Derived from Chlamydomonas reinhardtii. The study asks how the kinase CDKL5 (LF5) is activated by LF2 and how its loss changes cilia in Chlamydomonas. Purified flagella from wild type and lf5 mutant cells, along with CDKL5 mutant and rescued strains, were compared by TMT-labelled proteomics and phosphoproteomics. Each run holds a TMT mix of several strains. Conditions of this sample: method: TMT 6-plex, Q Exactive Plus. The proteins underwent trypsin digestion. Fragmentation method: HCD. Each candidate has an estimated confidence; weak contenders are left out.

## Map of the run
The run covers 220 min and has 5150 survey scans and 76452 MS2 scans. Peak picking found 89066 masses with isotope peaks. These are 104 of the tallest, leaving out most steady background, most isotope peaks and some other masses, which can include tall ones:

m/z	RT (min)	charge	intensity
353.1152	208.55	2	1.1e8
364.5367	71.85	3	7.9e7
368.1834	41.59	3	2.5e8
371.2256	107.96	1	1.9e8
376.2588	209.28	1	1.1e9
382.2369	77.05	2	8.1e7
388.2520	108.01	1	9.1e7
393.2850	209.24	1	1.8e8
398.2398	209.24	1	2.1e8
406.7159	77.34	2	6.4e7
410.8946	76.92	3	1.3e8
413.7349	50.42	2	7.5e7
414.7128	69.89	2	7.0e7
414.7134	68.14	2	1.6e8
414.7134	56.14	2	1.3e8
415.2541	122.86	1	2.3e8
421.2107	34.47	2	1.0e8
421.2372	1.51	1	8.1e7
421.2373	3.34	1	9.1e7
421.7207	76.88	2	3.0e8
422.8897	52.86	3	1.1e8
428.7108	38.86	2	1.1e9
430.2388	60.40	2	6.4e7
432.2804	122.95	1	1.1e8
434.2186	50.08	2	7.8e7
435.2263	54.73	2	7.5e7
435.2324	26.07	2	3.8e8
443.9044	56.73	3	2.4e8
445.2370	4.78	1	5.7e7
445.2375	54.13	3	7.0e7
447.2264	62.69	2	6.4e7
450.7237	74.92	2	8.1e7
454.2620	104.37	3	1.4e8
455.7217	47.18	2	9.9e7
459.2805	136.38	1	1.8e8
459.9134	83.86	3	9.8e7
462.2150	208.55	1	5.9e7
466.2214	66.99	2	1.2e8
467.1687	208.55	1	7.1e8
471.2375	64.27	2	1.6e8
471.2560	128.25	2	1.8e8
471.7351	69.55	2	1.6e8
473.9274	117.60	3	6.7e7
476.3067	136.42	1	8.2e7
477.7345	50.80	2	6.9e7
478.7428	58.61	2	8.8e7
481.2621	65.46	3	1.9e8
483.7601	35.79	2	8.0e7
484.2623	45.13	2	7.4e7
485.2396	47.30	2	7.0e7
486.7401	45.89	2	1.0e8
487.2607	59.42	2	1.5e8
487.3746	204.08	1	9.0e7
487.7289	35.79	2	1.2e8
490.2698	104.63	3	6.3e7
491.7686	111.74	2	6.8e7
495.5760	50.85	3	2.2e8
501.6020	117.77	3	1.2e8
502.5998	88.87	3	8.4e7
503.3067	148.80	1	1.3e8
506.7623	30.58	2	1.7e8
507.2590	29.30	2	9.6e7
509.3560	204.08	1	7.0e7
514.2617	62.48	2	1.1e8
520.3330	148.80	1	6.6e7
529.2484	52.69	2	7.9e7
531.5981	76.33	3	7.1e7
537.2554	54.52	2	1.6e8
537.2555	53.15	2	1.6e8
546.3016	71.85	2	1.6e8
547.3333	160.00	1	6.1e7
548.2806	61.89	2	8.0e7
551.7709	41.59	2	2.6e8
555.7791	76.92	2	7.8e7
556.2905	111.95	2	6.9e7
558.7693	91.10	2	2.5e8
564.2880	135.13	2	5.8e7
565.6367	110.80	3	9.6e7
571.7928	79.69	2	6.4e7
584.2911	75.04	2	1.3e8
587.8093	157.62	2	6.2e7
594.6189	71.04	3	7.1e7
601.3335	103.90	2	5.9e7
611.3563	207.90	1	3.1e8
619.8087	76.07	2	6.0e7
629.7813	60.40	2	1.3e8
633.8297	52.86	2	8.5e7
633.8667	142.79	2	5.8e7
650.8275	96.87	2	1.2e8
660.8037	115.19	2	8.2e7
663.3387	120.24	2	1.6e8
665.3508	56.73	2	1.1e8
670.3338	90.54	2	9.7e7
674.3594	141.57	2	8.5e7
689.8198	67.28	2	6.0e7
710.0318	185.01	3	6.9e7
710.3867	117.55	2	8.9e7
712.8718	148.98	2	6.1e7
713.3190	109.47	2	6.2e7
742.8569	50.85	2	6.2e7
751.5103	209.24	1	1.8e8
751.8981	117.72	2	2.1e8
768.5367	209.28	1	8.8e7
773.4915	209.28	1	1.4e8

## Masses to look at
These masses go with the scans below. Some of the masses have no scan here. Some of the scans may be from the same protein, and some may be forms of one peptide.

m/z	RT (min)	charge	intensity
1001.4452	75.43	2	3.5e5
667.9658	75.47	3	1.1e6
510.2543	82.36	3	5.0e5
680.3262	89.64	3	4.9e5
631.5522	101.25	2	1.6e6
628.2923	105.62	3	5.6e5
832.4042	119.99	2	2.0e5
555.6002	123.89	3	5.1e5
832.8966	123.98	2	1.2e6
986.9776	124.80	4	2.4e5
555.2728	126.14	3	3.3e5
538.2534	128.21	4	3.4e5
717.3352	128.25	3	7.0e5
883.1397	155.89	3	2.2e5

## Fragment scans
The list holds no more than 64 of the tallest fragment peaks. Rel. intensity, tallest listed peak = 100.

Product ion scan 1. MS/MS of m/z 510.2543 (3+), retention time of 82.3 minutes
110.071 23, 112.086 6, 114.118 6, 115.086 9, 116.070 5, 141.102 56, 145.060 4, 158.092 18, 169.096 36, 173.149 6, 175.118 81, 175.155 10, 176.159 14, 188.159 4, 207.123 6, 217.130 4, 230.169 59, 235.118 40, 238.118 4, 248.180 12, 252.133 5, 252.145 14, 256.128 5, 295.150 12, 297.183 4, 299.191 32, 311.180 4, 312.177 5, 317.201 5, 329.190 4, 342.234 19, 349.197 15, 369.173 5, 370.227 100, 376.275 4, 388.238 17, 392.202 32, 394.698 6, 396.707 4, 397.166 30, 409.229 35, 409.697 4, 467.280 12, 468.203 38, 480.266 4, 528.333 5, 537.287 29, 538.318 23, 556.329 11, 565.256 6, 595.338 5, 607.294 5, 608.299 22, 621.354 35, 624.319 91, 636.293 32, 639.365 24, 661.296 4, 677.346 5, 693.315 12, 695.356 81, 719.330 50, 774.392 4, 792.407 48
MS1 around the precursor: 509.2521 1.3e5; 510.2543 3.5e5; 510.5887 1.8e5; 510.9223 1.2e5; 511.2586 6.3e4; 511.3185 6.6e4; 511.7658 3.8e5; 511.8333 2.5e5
Fragment matches: 175.118 -> y1 +R, 312.177 -> y2 +H, 409.229 -> y3 +P, 480.266 -> y4 +A, 537.287 -> y5 +G, 624.319 -> y6 +S, 695.356 -> y7 +A, 792.407 -> y8 +P, 396.707 -> y8(2+), 397.166 -> b1 +[+229.1629]-S[+79.9663], 468.203 -> b2 +A, 565.256 -> b3 +P, 636.293 -> b4 +A, 158.092 -> y1-NH3, 295.150 -> y2-NH3, 392.202 -> y3-NH3, 607.294 -> y6-NH3, 677.346 -> y7-H2O, 774.392 -> y8-H2O, 370.227 -> b2-H3PO4, 467.280 -> b3-H3PO4, 538.318 -> b4-H3PO4, 639.365 -> b5-H3PO4, 719.330 -> b5-H2O, 369.173 -> a1, 608.299 -> a4, 141.102 -> internal AP-CO, 145.060 -> internal SG, 169.096 -> internal AP, 207.123 -> internal PH-CO, 235.118 -> internal PH, 238.118 -> internal PAS-H2O, 256.128 -> internal PAS, 110.071 -> immonium H, 112.086 -> immonium R-NH3, 230.169 -> whole tag
Top hit: [+229.1629]-S[+79.9663]APATPASGAPHR (99%)

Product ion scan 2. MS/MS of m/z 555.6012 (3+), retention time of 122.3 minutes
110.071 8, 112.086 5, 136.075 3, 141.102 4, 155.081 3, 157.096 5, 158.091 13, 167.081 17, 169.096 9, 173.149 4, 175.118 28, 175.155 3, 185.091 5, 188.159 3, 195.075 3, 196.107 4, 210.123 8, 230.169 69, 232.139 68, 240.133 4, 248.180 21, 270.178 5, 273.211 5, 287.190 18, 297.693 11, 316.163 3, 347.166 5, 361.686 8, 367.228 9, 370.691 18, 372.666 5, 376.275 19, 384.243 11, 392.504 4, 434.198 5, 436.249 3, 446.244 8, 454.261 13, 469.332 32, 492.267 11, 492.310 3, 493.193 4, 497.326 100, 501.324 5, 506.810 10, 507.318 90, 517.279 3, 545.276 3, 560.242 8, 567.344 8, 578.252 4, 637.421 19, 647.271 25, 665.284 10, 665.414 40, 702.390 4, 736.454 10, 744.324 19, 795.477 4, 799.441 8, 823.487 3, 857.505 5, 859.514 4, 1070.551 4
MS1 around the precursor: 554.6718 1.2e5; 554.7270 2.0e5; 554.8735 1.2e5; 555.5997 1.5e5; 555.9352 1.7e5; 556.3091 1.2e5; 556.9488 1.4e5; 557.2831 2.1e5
Fragment matches: 175.118 -> y1 +R, 232.139 -> y2 +G, 347.166 -> y3 +N[+0.9840], 434.198 -> y4 +S, 578.252 -> y6 +GS, 287.190 -> b1 +[+229.1629]-G, 384.243 -> b2 +P, 497.326 -> b3 +L, 665.414 -> b5 +PA, 736.454 -> b6 +A, 823.487 -> b7 +S, 158.091 -> y1-NH3, 560.242 -> y6-H2O, 647.271 -> y7-H3PO4, 744.324 -> y8-H3PO4, 372.666 -> y8-H3PO4(2+), 469.332 -> a3, 637.421 -> a5, 141.102 -> internal PA-CO, 157.096 -> internal SP-CO, 167.081 -> internal SP-H2O, 169.096 -> internal PA, 185.091 -> internal SP, 240.133 -> internal PAA, 112.086 -> immonium R-NH3, 230.169 -> whole tag
Top hit: [+229.1629]-GPLPAASPS[+79.9663]GSSN[+0.9840]GR (55%)

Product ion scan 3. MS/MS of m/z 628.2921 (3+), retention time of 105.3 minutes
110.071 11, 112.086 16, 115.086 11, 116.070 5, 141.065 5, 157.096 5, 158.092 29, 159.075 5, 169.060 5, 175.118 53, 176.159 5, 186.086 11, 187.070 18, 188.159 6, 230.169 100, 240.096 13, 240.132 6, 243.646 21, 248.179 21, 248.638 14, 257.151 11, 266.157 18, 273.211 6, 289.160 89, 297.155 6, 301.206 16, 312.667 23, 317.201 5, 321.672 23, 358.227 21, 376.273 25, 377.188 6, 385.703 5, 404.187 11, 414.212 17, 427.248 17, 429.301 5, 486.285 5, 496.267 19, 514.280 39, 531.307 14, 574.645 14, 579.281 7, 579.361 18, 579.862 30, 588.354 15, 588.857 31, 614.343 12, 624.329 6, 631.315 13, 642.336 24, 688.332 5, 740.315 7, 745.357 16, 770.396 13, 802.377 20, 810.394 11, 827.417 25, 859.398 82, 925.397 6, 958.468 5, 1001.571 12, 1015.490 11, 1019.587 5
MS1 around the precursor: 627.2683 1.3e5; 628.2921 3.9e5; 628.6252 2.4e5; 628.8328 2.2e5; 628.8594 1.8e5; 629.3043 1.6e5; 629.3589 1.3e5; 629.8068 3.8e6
Fragment matches: 175.118 -> y1 +R, 289.160 -> y3 +GG, 404.187 -> y4 +D, 631.315 -> y7 +GGL, 688.332 -> y8 +G, 745.357 -> y9 +G, 802.377 -> y10 +G, 859.398 -> y11 +G, 958.468 -> y12 +V, 1015.490 -> y13 +G, 301.206 -> b1 +[+229.1629]-A, 358.227 -> b2 +G, 740.315 -> b5 +S[+79.9663]SQ, 925.397 -> b7 +QG, 158.092 -> y1-NH3, 427.248 -> b3-H3PO4, 514.280 -> b4-H3PO4, 642.336 -> b5-H3PO4, 770.396 -> b6-H3PO4, 827.417 -> b7-H3PO4, 273.211 -> a1, 157.096 -> internal GV, 186.086 -> internal QG, 112.086 -> immonium R-NH3, 230.169 -> whole tag
Top hit: [+229.1629]-AGS[+79.9663]SQQGVGGGGGGLDGGR (80%); else [+229.1629]-AGSS[+79.9663]QQGVGGGGGGLDGGR (20%)
These differ only in where the modification sits.

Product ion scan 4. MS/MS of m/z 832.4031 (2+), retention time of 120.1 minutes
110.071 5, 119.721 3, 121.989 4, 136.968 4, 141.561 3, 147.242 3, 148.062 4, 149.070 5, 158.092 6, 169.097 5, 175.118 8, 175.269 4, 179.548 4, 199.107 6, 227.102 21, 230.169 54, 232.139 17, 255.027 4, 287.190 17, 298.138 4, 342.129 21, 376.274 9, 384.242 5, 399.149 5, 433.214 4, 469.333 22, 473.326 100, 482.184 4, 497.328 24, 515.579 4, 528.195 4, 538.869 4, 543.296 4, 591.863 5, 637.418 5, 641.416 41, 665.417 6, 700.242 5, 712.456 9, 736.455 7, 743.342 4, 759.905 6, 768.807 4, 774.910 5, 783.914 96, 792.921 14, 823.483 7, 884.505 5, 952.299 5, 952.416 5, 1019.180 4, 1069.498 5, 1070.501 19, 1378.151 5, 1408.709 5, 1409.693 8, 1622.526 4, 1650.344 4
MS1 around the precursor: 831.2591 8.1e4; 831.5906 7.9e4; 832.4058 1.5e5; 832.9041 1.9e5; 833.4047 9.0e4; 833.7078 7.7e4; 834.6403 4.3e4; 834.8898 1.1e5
Fragment matches: 175.118 -> y1 +R, 232.139 -> y2 +G, 433.214 -> y4 +SN, 287.190 -> b1 +[+229.1629]-G, 384.242 -> b2 +P, 497.328 -> b3 +L, 665.417 -> b5 +PA, 736.455 -> b6 +A, 823.483 -> b7 +S, 158.092 -> y1-NH3, 743.342 -> y8-H3PO4, 1069.498 -> y12-H3PO4, 469.333 -> a3, 637.418 -> a5, 230.169 -> whole tag
Top hit: [+229.1629]-GPLPAASPSGS[+79.9663]SNGR (50%); else [+229.1629]-GPLPAASPS[+79.9663]GSSNGR (40%)
These differ only in where the modification sits.

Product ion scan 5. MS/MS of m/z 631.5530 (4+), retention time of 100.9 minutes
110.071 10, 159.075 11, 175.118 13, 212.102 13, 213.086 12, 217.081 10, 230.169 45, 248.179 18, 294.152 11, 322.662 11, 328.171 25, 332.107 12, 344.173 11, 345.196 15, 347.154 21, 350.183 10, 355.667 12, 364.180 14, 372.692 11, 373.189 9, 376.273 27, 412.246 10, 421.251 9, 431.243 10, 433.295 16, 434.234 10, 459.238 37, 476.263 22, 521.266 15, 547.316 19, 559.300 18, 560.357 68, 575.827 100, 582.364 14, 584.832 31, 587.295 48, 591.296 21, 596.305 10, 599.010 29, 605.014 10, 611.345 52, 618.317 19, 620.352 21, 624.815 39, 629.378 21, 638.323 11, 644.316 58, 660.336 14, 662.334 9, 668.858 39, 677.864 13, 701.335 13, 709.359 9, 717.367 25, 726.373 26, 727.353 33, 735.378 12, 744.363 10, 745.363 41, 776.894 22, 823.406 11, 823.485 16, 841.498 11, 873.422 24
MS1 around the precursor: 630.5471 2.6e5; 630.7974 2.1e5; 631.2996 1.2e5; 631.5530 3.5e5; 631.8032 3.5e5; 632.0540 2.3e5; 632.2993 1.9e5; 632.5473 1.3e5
Fragment matches: 376.273 -> y1 +K[+229.1629], 560.357 -> y3 +PS, 727.353 -> y4 +S[+79.9663], 364.180 -> y4(2+), 596.305 -> y9(2+), 624.815 -> y10(2+) +G, 660.336 -> y11(2+) +A, 345.196 -> b1 +[+229.1629]-D, 459.238 -> b2 +N, 587.295 -> b3 +Q, 644.316 -> b4 +G, 745.363 -> b5 +T, 873.422 -> b6 +Q, 629.378 -> y4-H3PO4, 355.667 -> y4-NH3(2+), 823.485 -> y6-H3PO4, 412.246 -> y6-H3PO4(2+), 547.316 -> y9-H3PO4(2+), 575.827 -> y10-H3PO4(2+), 611.345 -> y11-H3PO4(2+), 668.858 -> y12-H3PO4(2+), 726.373 -> y13-H3PO4(2+), 776.894 -> y14-H3PO4(2+), 431.243 -> a2, 559.300 -> a3, 717.367 -> a5, 159.075 -> internal GT, 217.081 -> internal TD, 328.171 -> internal GGGR, 332.107 -> internal TDD, 230.169 -> whole tag
Top hit: [+229.1629]-DNQGTQTDDAGGGRPPS[+79.9663]PSK[+229.1629] (98%)

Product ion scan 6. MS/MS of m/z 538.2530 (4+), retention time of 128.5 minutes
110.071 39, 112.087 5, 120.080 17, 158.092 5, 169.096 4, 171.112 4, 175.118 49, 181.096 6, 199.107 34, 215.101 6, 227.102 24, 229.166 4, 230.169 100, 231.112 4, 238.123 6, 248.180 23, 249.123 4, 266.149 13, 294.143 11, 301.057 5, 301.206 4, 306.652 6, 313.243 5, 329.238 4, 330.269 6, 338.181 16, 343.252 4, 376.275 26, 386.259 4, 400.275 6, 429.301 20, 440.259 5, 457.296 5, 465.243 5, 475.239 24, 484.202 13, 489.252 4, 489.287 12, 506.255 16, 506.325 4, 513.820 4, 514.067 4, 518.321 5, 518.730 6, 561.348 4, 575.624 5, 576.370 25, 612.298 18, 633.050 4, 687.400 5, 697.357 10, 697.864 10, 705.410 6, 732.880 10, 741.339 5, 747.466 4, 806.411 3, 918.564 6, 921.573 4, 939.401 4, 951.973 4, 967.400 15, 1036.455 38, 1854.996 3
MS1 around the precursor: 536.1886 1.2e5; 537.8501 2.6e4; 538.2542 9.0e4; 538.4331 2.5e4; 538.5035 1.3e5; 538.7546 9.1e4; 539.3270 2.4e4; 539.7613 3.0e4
Fragment matches: 175.118 -> y1 +R, 338.181 -> y2 +Y, 475.239 -> y3 +H, 238.123 -> y3(2+), 612.298 -> y4 +H, 306.652 -> y4(2+), 741.339 -> y5 +E, 215.101 -> b2 +[+42.0106]-AT, 158.092 -> y1-NH3, 939.401 -> y7-H3PO4, 1036.455 -> y8-H3PO4, 518.730 -> y8-H3PO4(2+), 697.357 -> y9-H3PO4(2+), 732.880 -> y10-H3PO4(2+), 806.411 -> y11-H3PO4(2+), 294.143 -> b3-H2O, 576.370 -> internal FAK[+229.1629], 705.410 -> internal EFAK[+229.1629], 110.071 -> immonium H, 112.087 -> immonium R-NH3, 120.080 -> immonium F, 230.169 -> whole tag, 697.864 -> y9-H3PO4(2+) iso1
Top hit: [+42.0106]-ATPEFAK[+229.1629]PS[+79.9663]EEHHYR (99%)

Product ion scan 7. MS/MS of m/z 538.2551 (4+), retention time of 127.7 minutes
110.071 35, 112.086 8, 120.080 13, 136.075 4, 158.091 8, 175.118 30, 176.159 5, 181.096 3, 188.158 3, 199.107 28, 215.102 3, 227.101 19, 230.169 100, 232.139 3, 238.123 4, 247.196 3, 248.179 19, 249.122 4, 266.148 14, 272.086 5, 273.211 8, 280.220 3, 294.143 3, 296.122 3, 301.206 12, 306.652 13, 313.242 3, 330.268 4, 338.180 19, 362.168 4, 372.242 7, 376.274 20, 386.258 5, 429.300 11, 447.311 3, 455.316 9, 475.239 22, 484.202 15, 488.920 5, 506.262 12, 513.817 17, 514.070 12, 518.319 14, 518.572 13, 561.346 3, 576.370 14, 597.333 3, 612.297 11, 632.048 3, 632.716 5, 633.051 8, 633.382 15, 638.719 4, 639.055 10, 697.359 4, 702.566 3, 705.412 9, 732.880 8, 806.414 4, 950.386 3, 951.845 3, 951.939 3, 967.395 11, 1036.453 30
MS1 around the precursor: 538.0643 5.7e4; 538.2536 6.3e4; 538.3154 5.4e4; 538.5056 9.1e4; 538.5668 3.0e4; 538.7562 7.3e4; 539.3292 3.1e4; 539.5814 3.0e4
The same precursor as scan 6. The peaks in common include scan 6's b2, y1, y2, y3, y3(2+), y4 and y4(2+).
Fragment matches: 175.118 -> y1 +R, 338.180 -> y2 +Y, 475.239 -> y3 +H, 238.123 -> y3(2+), 612.297 -> y4 +H, 306.652 -> y4(2+), 215.102 -> b2 +[+42.0106]-AT, 158.091 -> y1-NH3, 362.168 -> y5-H2O(2+), 1036.453 -> y8-H3PO4, 697.359 -> y9-H3PO4(2+), 732.880 -> y10-H3PO4(2+), 806.414 -> y11-H3PO4(2+), 294.143 -> b3-H2O, 576.370 -> internal FAK[+229.1629], 705.412 -> internal EFAK[+229.1629], 110.071 -> immonium H, 112.086 -> immonium R-NH3, 120.080 -> immonium F, 136.075 -> immonium Y, 230.169 -> whole tag
Top hit: [+42.0106]-ATPEFAK[+229.1629]PS[+79.9663]EEHHYR (99%)

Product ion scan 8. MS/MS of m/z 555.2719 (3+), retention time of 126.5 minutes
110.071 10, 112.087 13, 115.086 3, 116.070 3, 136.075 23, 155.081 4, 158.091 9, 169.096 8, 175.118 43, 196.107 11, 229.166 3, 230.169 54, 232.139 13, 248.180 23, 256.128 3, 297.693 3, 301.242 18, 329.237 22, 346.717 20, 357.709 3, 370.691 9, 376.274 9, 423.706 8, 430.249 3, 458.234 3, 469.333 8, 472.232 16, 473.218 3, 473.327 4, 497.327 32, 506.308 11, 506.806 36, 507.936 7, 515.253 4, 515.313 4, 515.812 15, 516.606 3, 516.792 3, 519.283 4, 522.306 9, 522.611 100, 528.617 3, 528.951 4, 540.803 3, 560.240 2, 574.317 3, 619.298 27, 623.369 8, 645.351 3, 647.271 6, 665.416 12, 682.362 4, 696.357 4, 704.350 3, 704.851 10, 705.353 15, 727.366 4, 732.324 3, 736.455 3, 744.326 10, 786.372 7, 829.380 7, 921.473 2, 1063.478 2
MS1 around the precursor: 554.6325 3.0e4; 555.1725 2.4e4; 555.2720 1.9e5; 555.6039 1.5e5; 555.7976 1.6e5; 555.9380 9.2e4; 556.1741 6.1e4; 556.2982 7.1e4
Fragment matches: 175.118 -> y1 +R, 232.139 -> y2 +G, 497.327 -> b3 +[+229.1629]-GPL, 665.416 -> b5 +PA, 736.455 -> b6 +A, 158.091 -> y1-NH3, 560.240 -> y6-NH3, 647.271 -> y7-NH3, 744.326 -> y8-NH3, 469.333 -> a3, 522.611 -> p-H3PO4(3+), 112.087 -> immonium R-NH3, 230.169 -> whole tag
Top hit: [+229.1629]-GPLPAAS[+79.9663]PSGSSNGR (90%)

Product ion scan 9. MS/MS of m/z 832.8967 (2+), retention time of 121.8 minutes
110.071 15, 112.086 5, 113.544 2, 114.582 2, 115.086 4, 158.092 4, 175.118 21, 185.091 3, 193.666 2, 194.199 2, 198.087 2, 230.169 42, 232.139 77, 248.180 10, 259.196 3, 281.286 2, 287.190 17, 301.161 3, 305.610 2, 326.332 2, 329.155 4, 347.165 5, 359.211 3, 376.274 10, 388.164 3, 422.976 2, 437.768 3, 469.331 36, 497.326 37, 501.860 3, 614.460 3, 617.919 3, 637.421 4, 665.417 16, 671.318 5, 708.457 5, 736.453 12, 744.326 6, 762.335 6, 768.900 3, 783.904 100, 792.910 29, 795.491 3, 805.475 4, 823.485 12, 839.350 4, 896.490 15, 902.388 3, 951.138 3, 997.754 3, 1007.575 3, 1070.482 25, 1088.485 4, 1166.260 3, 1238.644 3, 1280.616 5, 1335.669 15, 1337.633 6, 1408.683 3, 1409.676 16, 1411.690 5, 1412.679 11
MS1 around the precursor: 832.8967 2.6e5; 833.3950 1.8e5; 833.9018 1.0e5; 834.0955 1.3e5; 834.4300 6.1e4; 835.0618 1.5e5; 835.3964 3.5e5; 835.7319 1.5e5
Against scan 8, the neutral mass is about 0.98 Da heavier. Shared peaks include that scan's b3, b5, b6, y1 and y2.
Fragment matches: 175.118 -> y1 +R, 232.139 -> y2 +G, 347.165 -> y3 +N[+0.9840], 287.190 -> b1 +[+229.1629]-G, 497.326 -> b3 +PL, 665.417 -> b5 +PA, 736.453 -> b6 +A, 823.485 -> b7 +S, 1007.575 -> b9 +PS, 158.092 -> y1-NH3, 329.155 -> y3-H2O, 744.326 -> y8-H3PO4, 902.388 -> y10-H3PO4, 1070.482 -> y12-H3PO4, 1280.616 -> y14-H3PO4, 805.475 -> b7-H2O, 1335.669 -> b13-H3PO4, 259.196 -> a1, 469.331 -> a3, 637.421 -> a5, 708.457 -> a6, 795.491 -> a7, 783.904 -> p-H3PO4(2+), 185.091 -> internal SP, 112.086 -> immonium R-NH3, 230.169 -> whole tag
Top hit: [+229.1629]-GPLPAASPSGS[+79.9663]SN[+0.9840]GR (70%)

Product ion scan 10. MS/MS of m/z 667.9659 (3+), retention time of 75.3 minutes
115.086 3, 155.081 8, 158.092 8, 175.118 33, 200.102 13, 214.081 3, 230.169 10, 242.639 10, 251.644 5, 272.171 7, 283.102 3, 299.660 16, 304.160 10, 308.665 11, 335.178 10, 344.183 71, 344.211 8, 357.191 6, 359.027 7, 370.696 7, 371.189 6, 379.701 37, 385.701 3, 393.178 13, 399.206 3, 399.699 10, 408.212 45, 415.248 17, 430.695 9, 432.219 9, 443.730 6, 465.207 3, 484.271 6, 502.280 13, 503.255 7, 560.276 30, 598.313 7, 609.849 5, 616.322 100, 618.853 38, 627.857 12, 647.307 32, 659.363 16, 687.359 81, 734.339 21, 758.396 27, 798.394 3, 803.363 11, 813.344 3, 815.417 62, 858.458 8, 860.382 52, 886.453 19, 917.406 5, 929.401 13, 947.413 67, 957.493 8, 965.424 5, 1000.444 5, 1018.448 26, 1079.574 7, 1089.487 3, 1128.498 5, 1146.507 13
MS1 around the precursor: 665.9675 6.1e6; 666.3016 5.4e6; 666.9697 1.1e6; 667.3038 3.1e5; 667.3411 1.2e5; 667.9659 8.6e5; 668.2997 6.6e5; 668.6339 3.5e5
Fragment matches: 175.118 -> y1 +R, 304.160 -> y2 +E, 432.219 -> y3 +Q, 503.255 -> y4 +A, 560.276 -> y5 +G, 647.307 -> y6 +S, 734.339 -> y7 +S, 344.211 -> b1 +[+229.1629]-N, 415.248 -> b2 +A, 502.280 -> b3 +S, 616.322 -> b4 +N, 687.359 -> b5 +A, 758.396 -> b6 +A, 815.417 -> b7 +G, 886.453 -> b8 +A, 957.493 -> b9 +A, 158.092 -> y1-NH3, 803.363 -> y8-H3PO4, 860.382 -> y9-H3PO4, 430.695 -> y9-H3PO4(2+), 947.413 -> y10-H3PO4, 1018.448 -> y11-H3PO4, 1089.487 -> y12-H3PO4, 1146.507 -> y13-H3PO4, 484.271 -> b3-H2O, 598.313 -> b4-H2O, 798.394 -> b7-NH3, 659.363 -> a5, 858.458 -> a8, 200.102 -> internal AQ, 230.169 -> whole tag
Top hit: [+229.1629]-NASNAAGAASGS[+79.9663]SSGAQER (98%)

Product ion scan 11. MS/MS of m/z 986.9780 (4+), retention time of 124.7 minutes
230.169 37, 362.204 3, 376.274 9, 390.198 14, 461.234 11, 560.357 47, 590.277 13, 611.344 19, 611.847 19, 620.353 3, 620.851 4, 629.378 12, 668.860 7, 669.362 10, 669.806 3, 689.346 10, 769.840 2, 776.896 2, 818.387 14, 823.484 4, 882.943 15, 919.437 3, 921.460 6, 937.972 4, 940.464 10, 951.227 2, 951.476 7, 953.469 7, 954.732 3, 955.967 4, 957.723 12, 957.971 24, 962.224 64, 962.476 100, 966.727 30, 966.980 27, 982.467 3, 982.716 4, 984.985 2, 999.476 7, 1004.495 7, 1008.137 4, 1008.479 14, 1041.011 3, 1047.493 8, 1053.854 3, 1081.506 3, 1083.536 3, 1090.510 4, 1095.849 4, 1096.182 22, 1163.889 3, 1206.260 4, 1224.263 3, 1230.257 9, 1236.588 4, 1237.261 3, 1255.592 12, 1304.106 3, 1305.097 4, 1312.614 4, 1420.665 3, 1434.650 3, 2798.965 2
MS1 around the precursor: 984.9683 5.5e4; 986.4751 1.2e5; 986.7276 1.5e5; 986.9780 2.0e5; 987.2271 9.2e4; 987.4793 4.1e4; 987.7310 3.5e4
Fragment matches: 376.274 -> y1 +K[+229.1629], 560.357 -> y3 +PS, 921.460 -> y6 +PPS[+79.9663], 390.198 -> b1 +[+229.1629]-C[+57.0215], 461.234 -> b2 +A, 590.277 -> b3 +E, 689.346 -> b4 +V, 818.387 -> b5 +E, 919.437 -> b6 +T, 1047.493 -> b7 +Q, 882.943 -> b12(2+), 1312.614 -> b20(2+), 1008.137 -> b25(3+), 629.378 -> y4-H3PO4, 823.484 -> y6-H3PO4, 611.344 -> y11-H3PO4(2+), 668.860 -> y12-H3PO4(2+), 776.896 -> y14-H3PO4(2+), 1041.011 -> y19-H3PO4(2+), 362.204 -> a1, 230.169 -> whole tag, 611.847 -> y11-H3PO4(2+) iso1, 669.362 -> y12-H3PO4(2+) iso1, 1008.479 -> b25(3+) iso1
Top hit: [+229.1629]-C[+57.0215]AEVETQTGSK[+229.1629]DNQGTQTDDAGGGRPPS[+79.9663]PSK[+229.1629] at M+2 (95%); else [+229.1629]-C[+57.0215]AEVETQTGSK[+229.1629]DN[+0.9840]QGTQTDDAGGGRPPS[+79.9663]PSK[+229.1629] at M+1 (5%)
A deamidated peptide is hard to tell from a heavier isotope of the unmodified one.

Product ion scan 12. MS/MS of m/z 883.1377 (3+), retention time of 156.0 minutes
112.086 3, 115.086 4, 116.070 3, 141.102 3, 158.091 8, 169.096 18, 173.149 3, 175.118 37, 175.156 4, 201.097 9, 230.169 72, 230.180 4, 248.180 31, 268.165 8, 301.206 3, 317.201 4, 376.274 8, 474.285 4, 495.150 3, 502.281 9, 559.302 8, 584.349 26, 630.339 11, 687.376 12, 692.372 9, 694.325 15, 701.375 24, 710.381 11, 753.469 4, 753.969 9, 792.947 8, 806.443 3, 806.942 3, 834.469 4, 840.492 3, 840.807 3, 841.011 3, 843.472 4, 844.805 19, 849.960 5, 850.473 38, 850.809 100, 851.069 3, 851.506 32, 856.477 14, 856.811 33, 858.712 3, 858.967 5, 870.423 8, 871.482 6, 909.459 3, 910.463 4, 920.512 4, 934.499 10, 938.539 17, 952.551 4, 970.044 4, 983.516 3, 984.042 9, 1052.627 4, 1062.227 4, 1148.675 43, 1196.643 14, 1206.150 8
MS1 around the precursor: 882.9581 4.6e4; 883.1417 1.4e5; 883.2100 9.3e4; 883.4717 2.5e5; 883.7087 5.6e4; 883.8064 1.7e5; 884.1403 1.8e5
Fragment matches: 175.118 -> y1 +R, 584.349 -> y6, 851.506 -> y9 +PAV, 938.539 -> y10 +S, 1148.675 -> y12 +PL, 753.469 -> y13(2+) +K[+229.1629], 317.201 -> b1 +[+229.1629]-S, 502.281 -> b4 +GGA, 559.302 -> b5 +G, 630.339 -> b6 +A, 158.091 -> y1-NH3, 870.423 -> b10-H3PO4, 701.375 -> b13-H3PO4(2+), 806.443 -> b15-H3PO4(2+), 849.960 -> b16-H3PO4(2+), 474.285 -> a4, 850.473 -> p-H3PO4(3+), 268.165 -> internal PAV, 112.086 -> immonium R-NH3, 230.169 -> whole tag, 806.942 -> b15-H3PO4(2+) iso1, 850.809 -> p-H3PO4(3+) iso1
Top hit: [+229.1629]-SGGAGAGGGS[+79.9663]SSK[+229.1629]PLSPAVPAVAAR (65%); else [+229.1629]-SGGAGAGGGSSS[+79.9663]K[+229.1629]PLSPAVPAVAAR (15%); else [+229.1629]-SGGAGAGGGSS[+79.9663]SK[+229.1629]PLSPAVPAVAAR (10%)
These differ only in where the modification sits.

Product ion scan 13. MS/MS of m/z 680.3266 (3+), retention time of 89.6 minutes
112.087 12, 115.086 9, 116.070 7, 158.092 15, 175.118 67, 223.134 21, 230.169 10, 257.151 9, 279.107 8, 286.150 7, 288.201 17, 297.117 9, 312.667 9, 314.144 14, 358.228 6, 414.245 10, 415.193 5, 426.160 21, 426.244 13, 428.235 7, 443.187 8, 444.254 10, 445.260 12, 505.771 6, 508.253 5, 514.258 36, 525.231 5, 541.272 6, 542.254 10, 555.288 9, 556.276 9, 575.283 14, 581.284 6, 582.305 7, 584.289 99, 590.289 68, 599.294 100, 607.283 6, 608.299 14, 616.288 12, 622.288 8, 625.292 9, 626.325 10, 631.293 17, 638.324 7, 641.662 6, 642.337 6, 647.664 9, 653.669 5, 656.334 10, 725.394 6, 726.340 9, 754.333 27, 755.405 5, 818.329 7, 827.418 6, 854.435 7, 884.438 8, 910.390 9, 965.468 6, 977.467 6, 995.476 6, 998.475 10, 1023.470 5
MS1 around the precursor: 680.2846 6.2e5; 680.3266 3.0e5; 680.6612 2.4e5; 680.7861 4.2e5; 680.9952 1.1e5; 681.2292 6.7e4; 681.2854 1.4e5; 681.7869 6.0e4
Fragment matches: 175.118 -> y1 +R, 445.260 -> y4 +GGR, 223.134 -> y4(2+), 508.253 -> y12(2+), 358.228 -> b2 +[+229.1629]-AG, 158.092 -> y1-NH3, 428.235 -> y4-NH3, 998.475 -> y12-NH3, 642.337 -> b5-H3PO4, 827.418 -> b7-H3PO4, 647.664 -> p-H3PO4(3+), 112.087 -> immonium R-NH3, 230.169 -> whole tag
Top hit: [+229.1629]-AGS[+79.9663]SQQGVGGGGGGLDGGRR (65%); else [+229.1629]-AGSS[+79.9663]QQGVGGGGGGLDGGRR (25%)
These differ only in where the modification sits.

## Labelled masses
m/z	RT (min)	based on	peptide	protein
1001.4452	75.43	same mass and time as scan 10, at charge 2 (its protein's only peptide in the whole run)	[+229.1629]-NASNAAGAASGS[+79.9663]SSGAQER	JmjC domain-containing protein (A0A2K3DXE4) (rests on one peptide)
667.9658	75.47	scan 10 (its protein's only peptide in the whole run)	[+229.1629]-NASNAAGAASGS[+79.9663]SSGAQER	JmjC domain-containing protein (A0A2K3DXE4) (rests on one peptide)
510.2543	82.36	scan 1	[+229.1629]-S[+79.9663]APATPASGAPHR	Uncharacterized protein (A0A2K3CXV9)
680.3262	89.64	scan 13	[+229.1629]-AGS[+79.9663]SQQGVGGGGGGLDGGRR (site uncertain)	Uncharacterized protein (A0A2K3CXV9)
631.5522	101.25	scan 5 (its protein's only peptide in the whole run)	[+229.1629]-DNQGTQTDDAGGGRPPS[+79.9663]PSK[+229.1629]	DIC5 (rests on one peptide)
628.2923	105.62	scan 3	[+229.1629]-AGS[+79.9663]SQQGVGGGGGGLDGGR (site uncertain)	Uncharacterized protein (A0A2K3CXV9)
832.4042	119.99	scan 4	[+229.1629]-GPLPAASPSGS[+79.9663]SNGR (site uncertain)	Uncharacterized protein (A0A2K3CXV9)
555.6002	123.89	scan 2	[+229.1629]-GPLPAASPS[+79.9663]GSSN[+0.9840]GR (uncertain)	Uncharacterized protein (A0A2K3CXV9), if the peptide is right
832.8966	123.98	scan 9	[+229.1629]-GPLPAASPSGS[+79.9663]SN[+0.9840]GR (uncertain)	Uncharacterized protein (A0A2K3CXV9), if the peptide is right
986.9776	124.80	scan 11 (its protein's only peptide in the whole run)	[+229.1629]-C[+57.0215]AEVETQTGSK[+229.1629]DNQGTQTDDAGGGRPPS[+79.9663]PSK[+229.1629] at M+2	DIC5 (rests on one peptide)
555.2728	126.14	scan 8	[+229.1629]-GPLPAAS[+79.9663]PSGSSNGR	Uncharacterized protein (A0A2K3CXV9)
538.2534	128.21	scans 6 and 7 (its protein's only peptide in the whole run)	[+42.0106]-ATPEFAK[+229.1629]PS[+79.9663]EEHHYR	Ysc84 actin-binding domain-containing protein (A8HX11) (rests on one peptide)
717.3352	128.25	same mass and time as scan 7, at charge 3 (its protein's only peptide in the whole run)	[+42.0106]-ATPEFAK[+229.1629]PS[+79.9663]EEHHYR	Ysc84 actin-binding domain-containing protein (A8HX11) (rests on one peptide)
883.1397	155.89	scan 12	[+229.1629]-SGGAGAGGGS[+79.9663]SSK[+229.1629]PLSPAVPAVAAR (site uncertain)	Uncharacterized protein (A0A2K3CXV9)

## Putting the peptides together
- Scans 1, 3, 4, 8, 12 and 13: 5 peptides of Uncharacterized protein (CHLRE_14g618776v5, A0A2K3CXV9). These scans cover residues 123-175 and 362-381 of its 536 residues. Scans 2 and 9 may belong here too.
- Scans 5 and 11: 2 peptides of FAP133 (DIC5, H6UI23). These scans cover residues 43-73 of its 558 residues.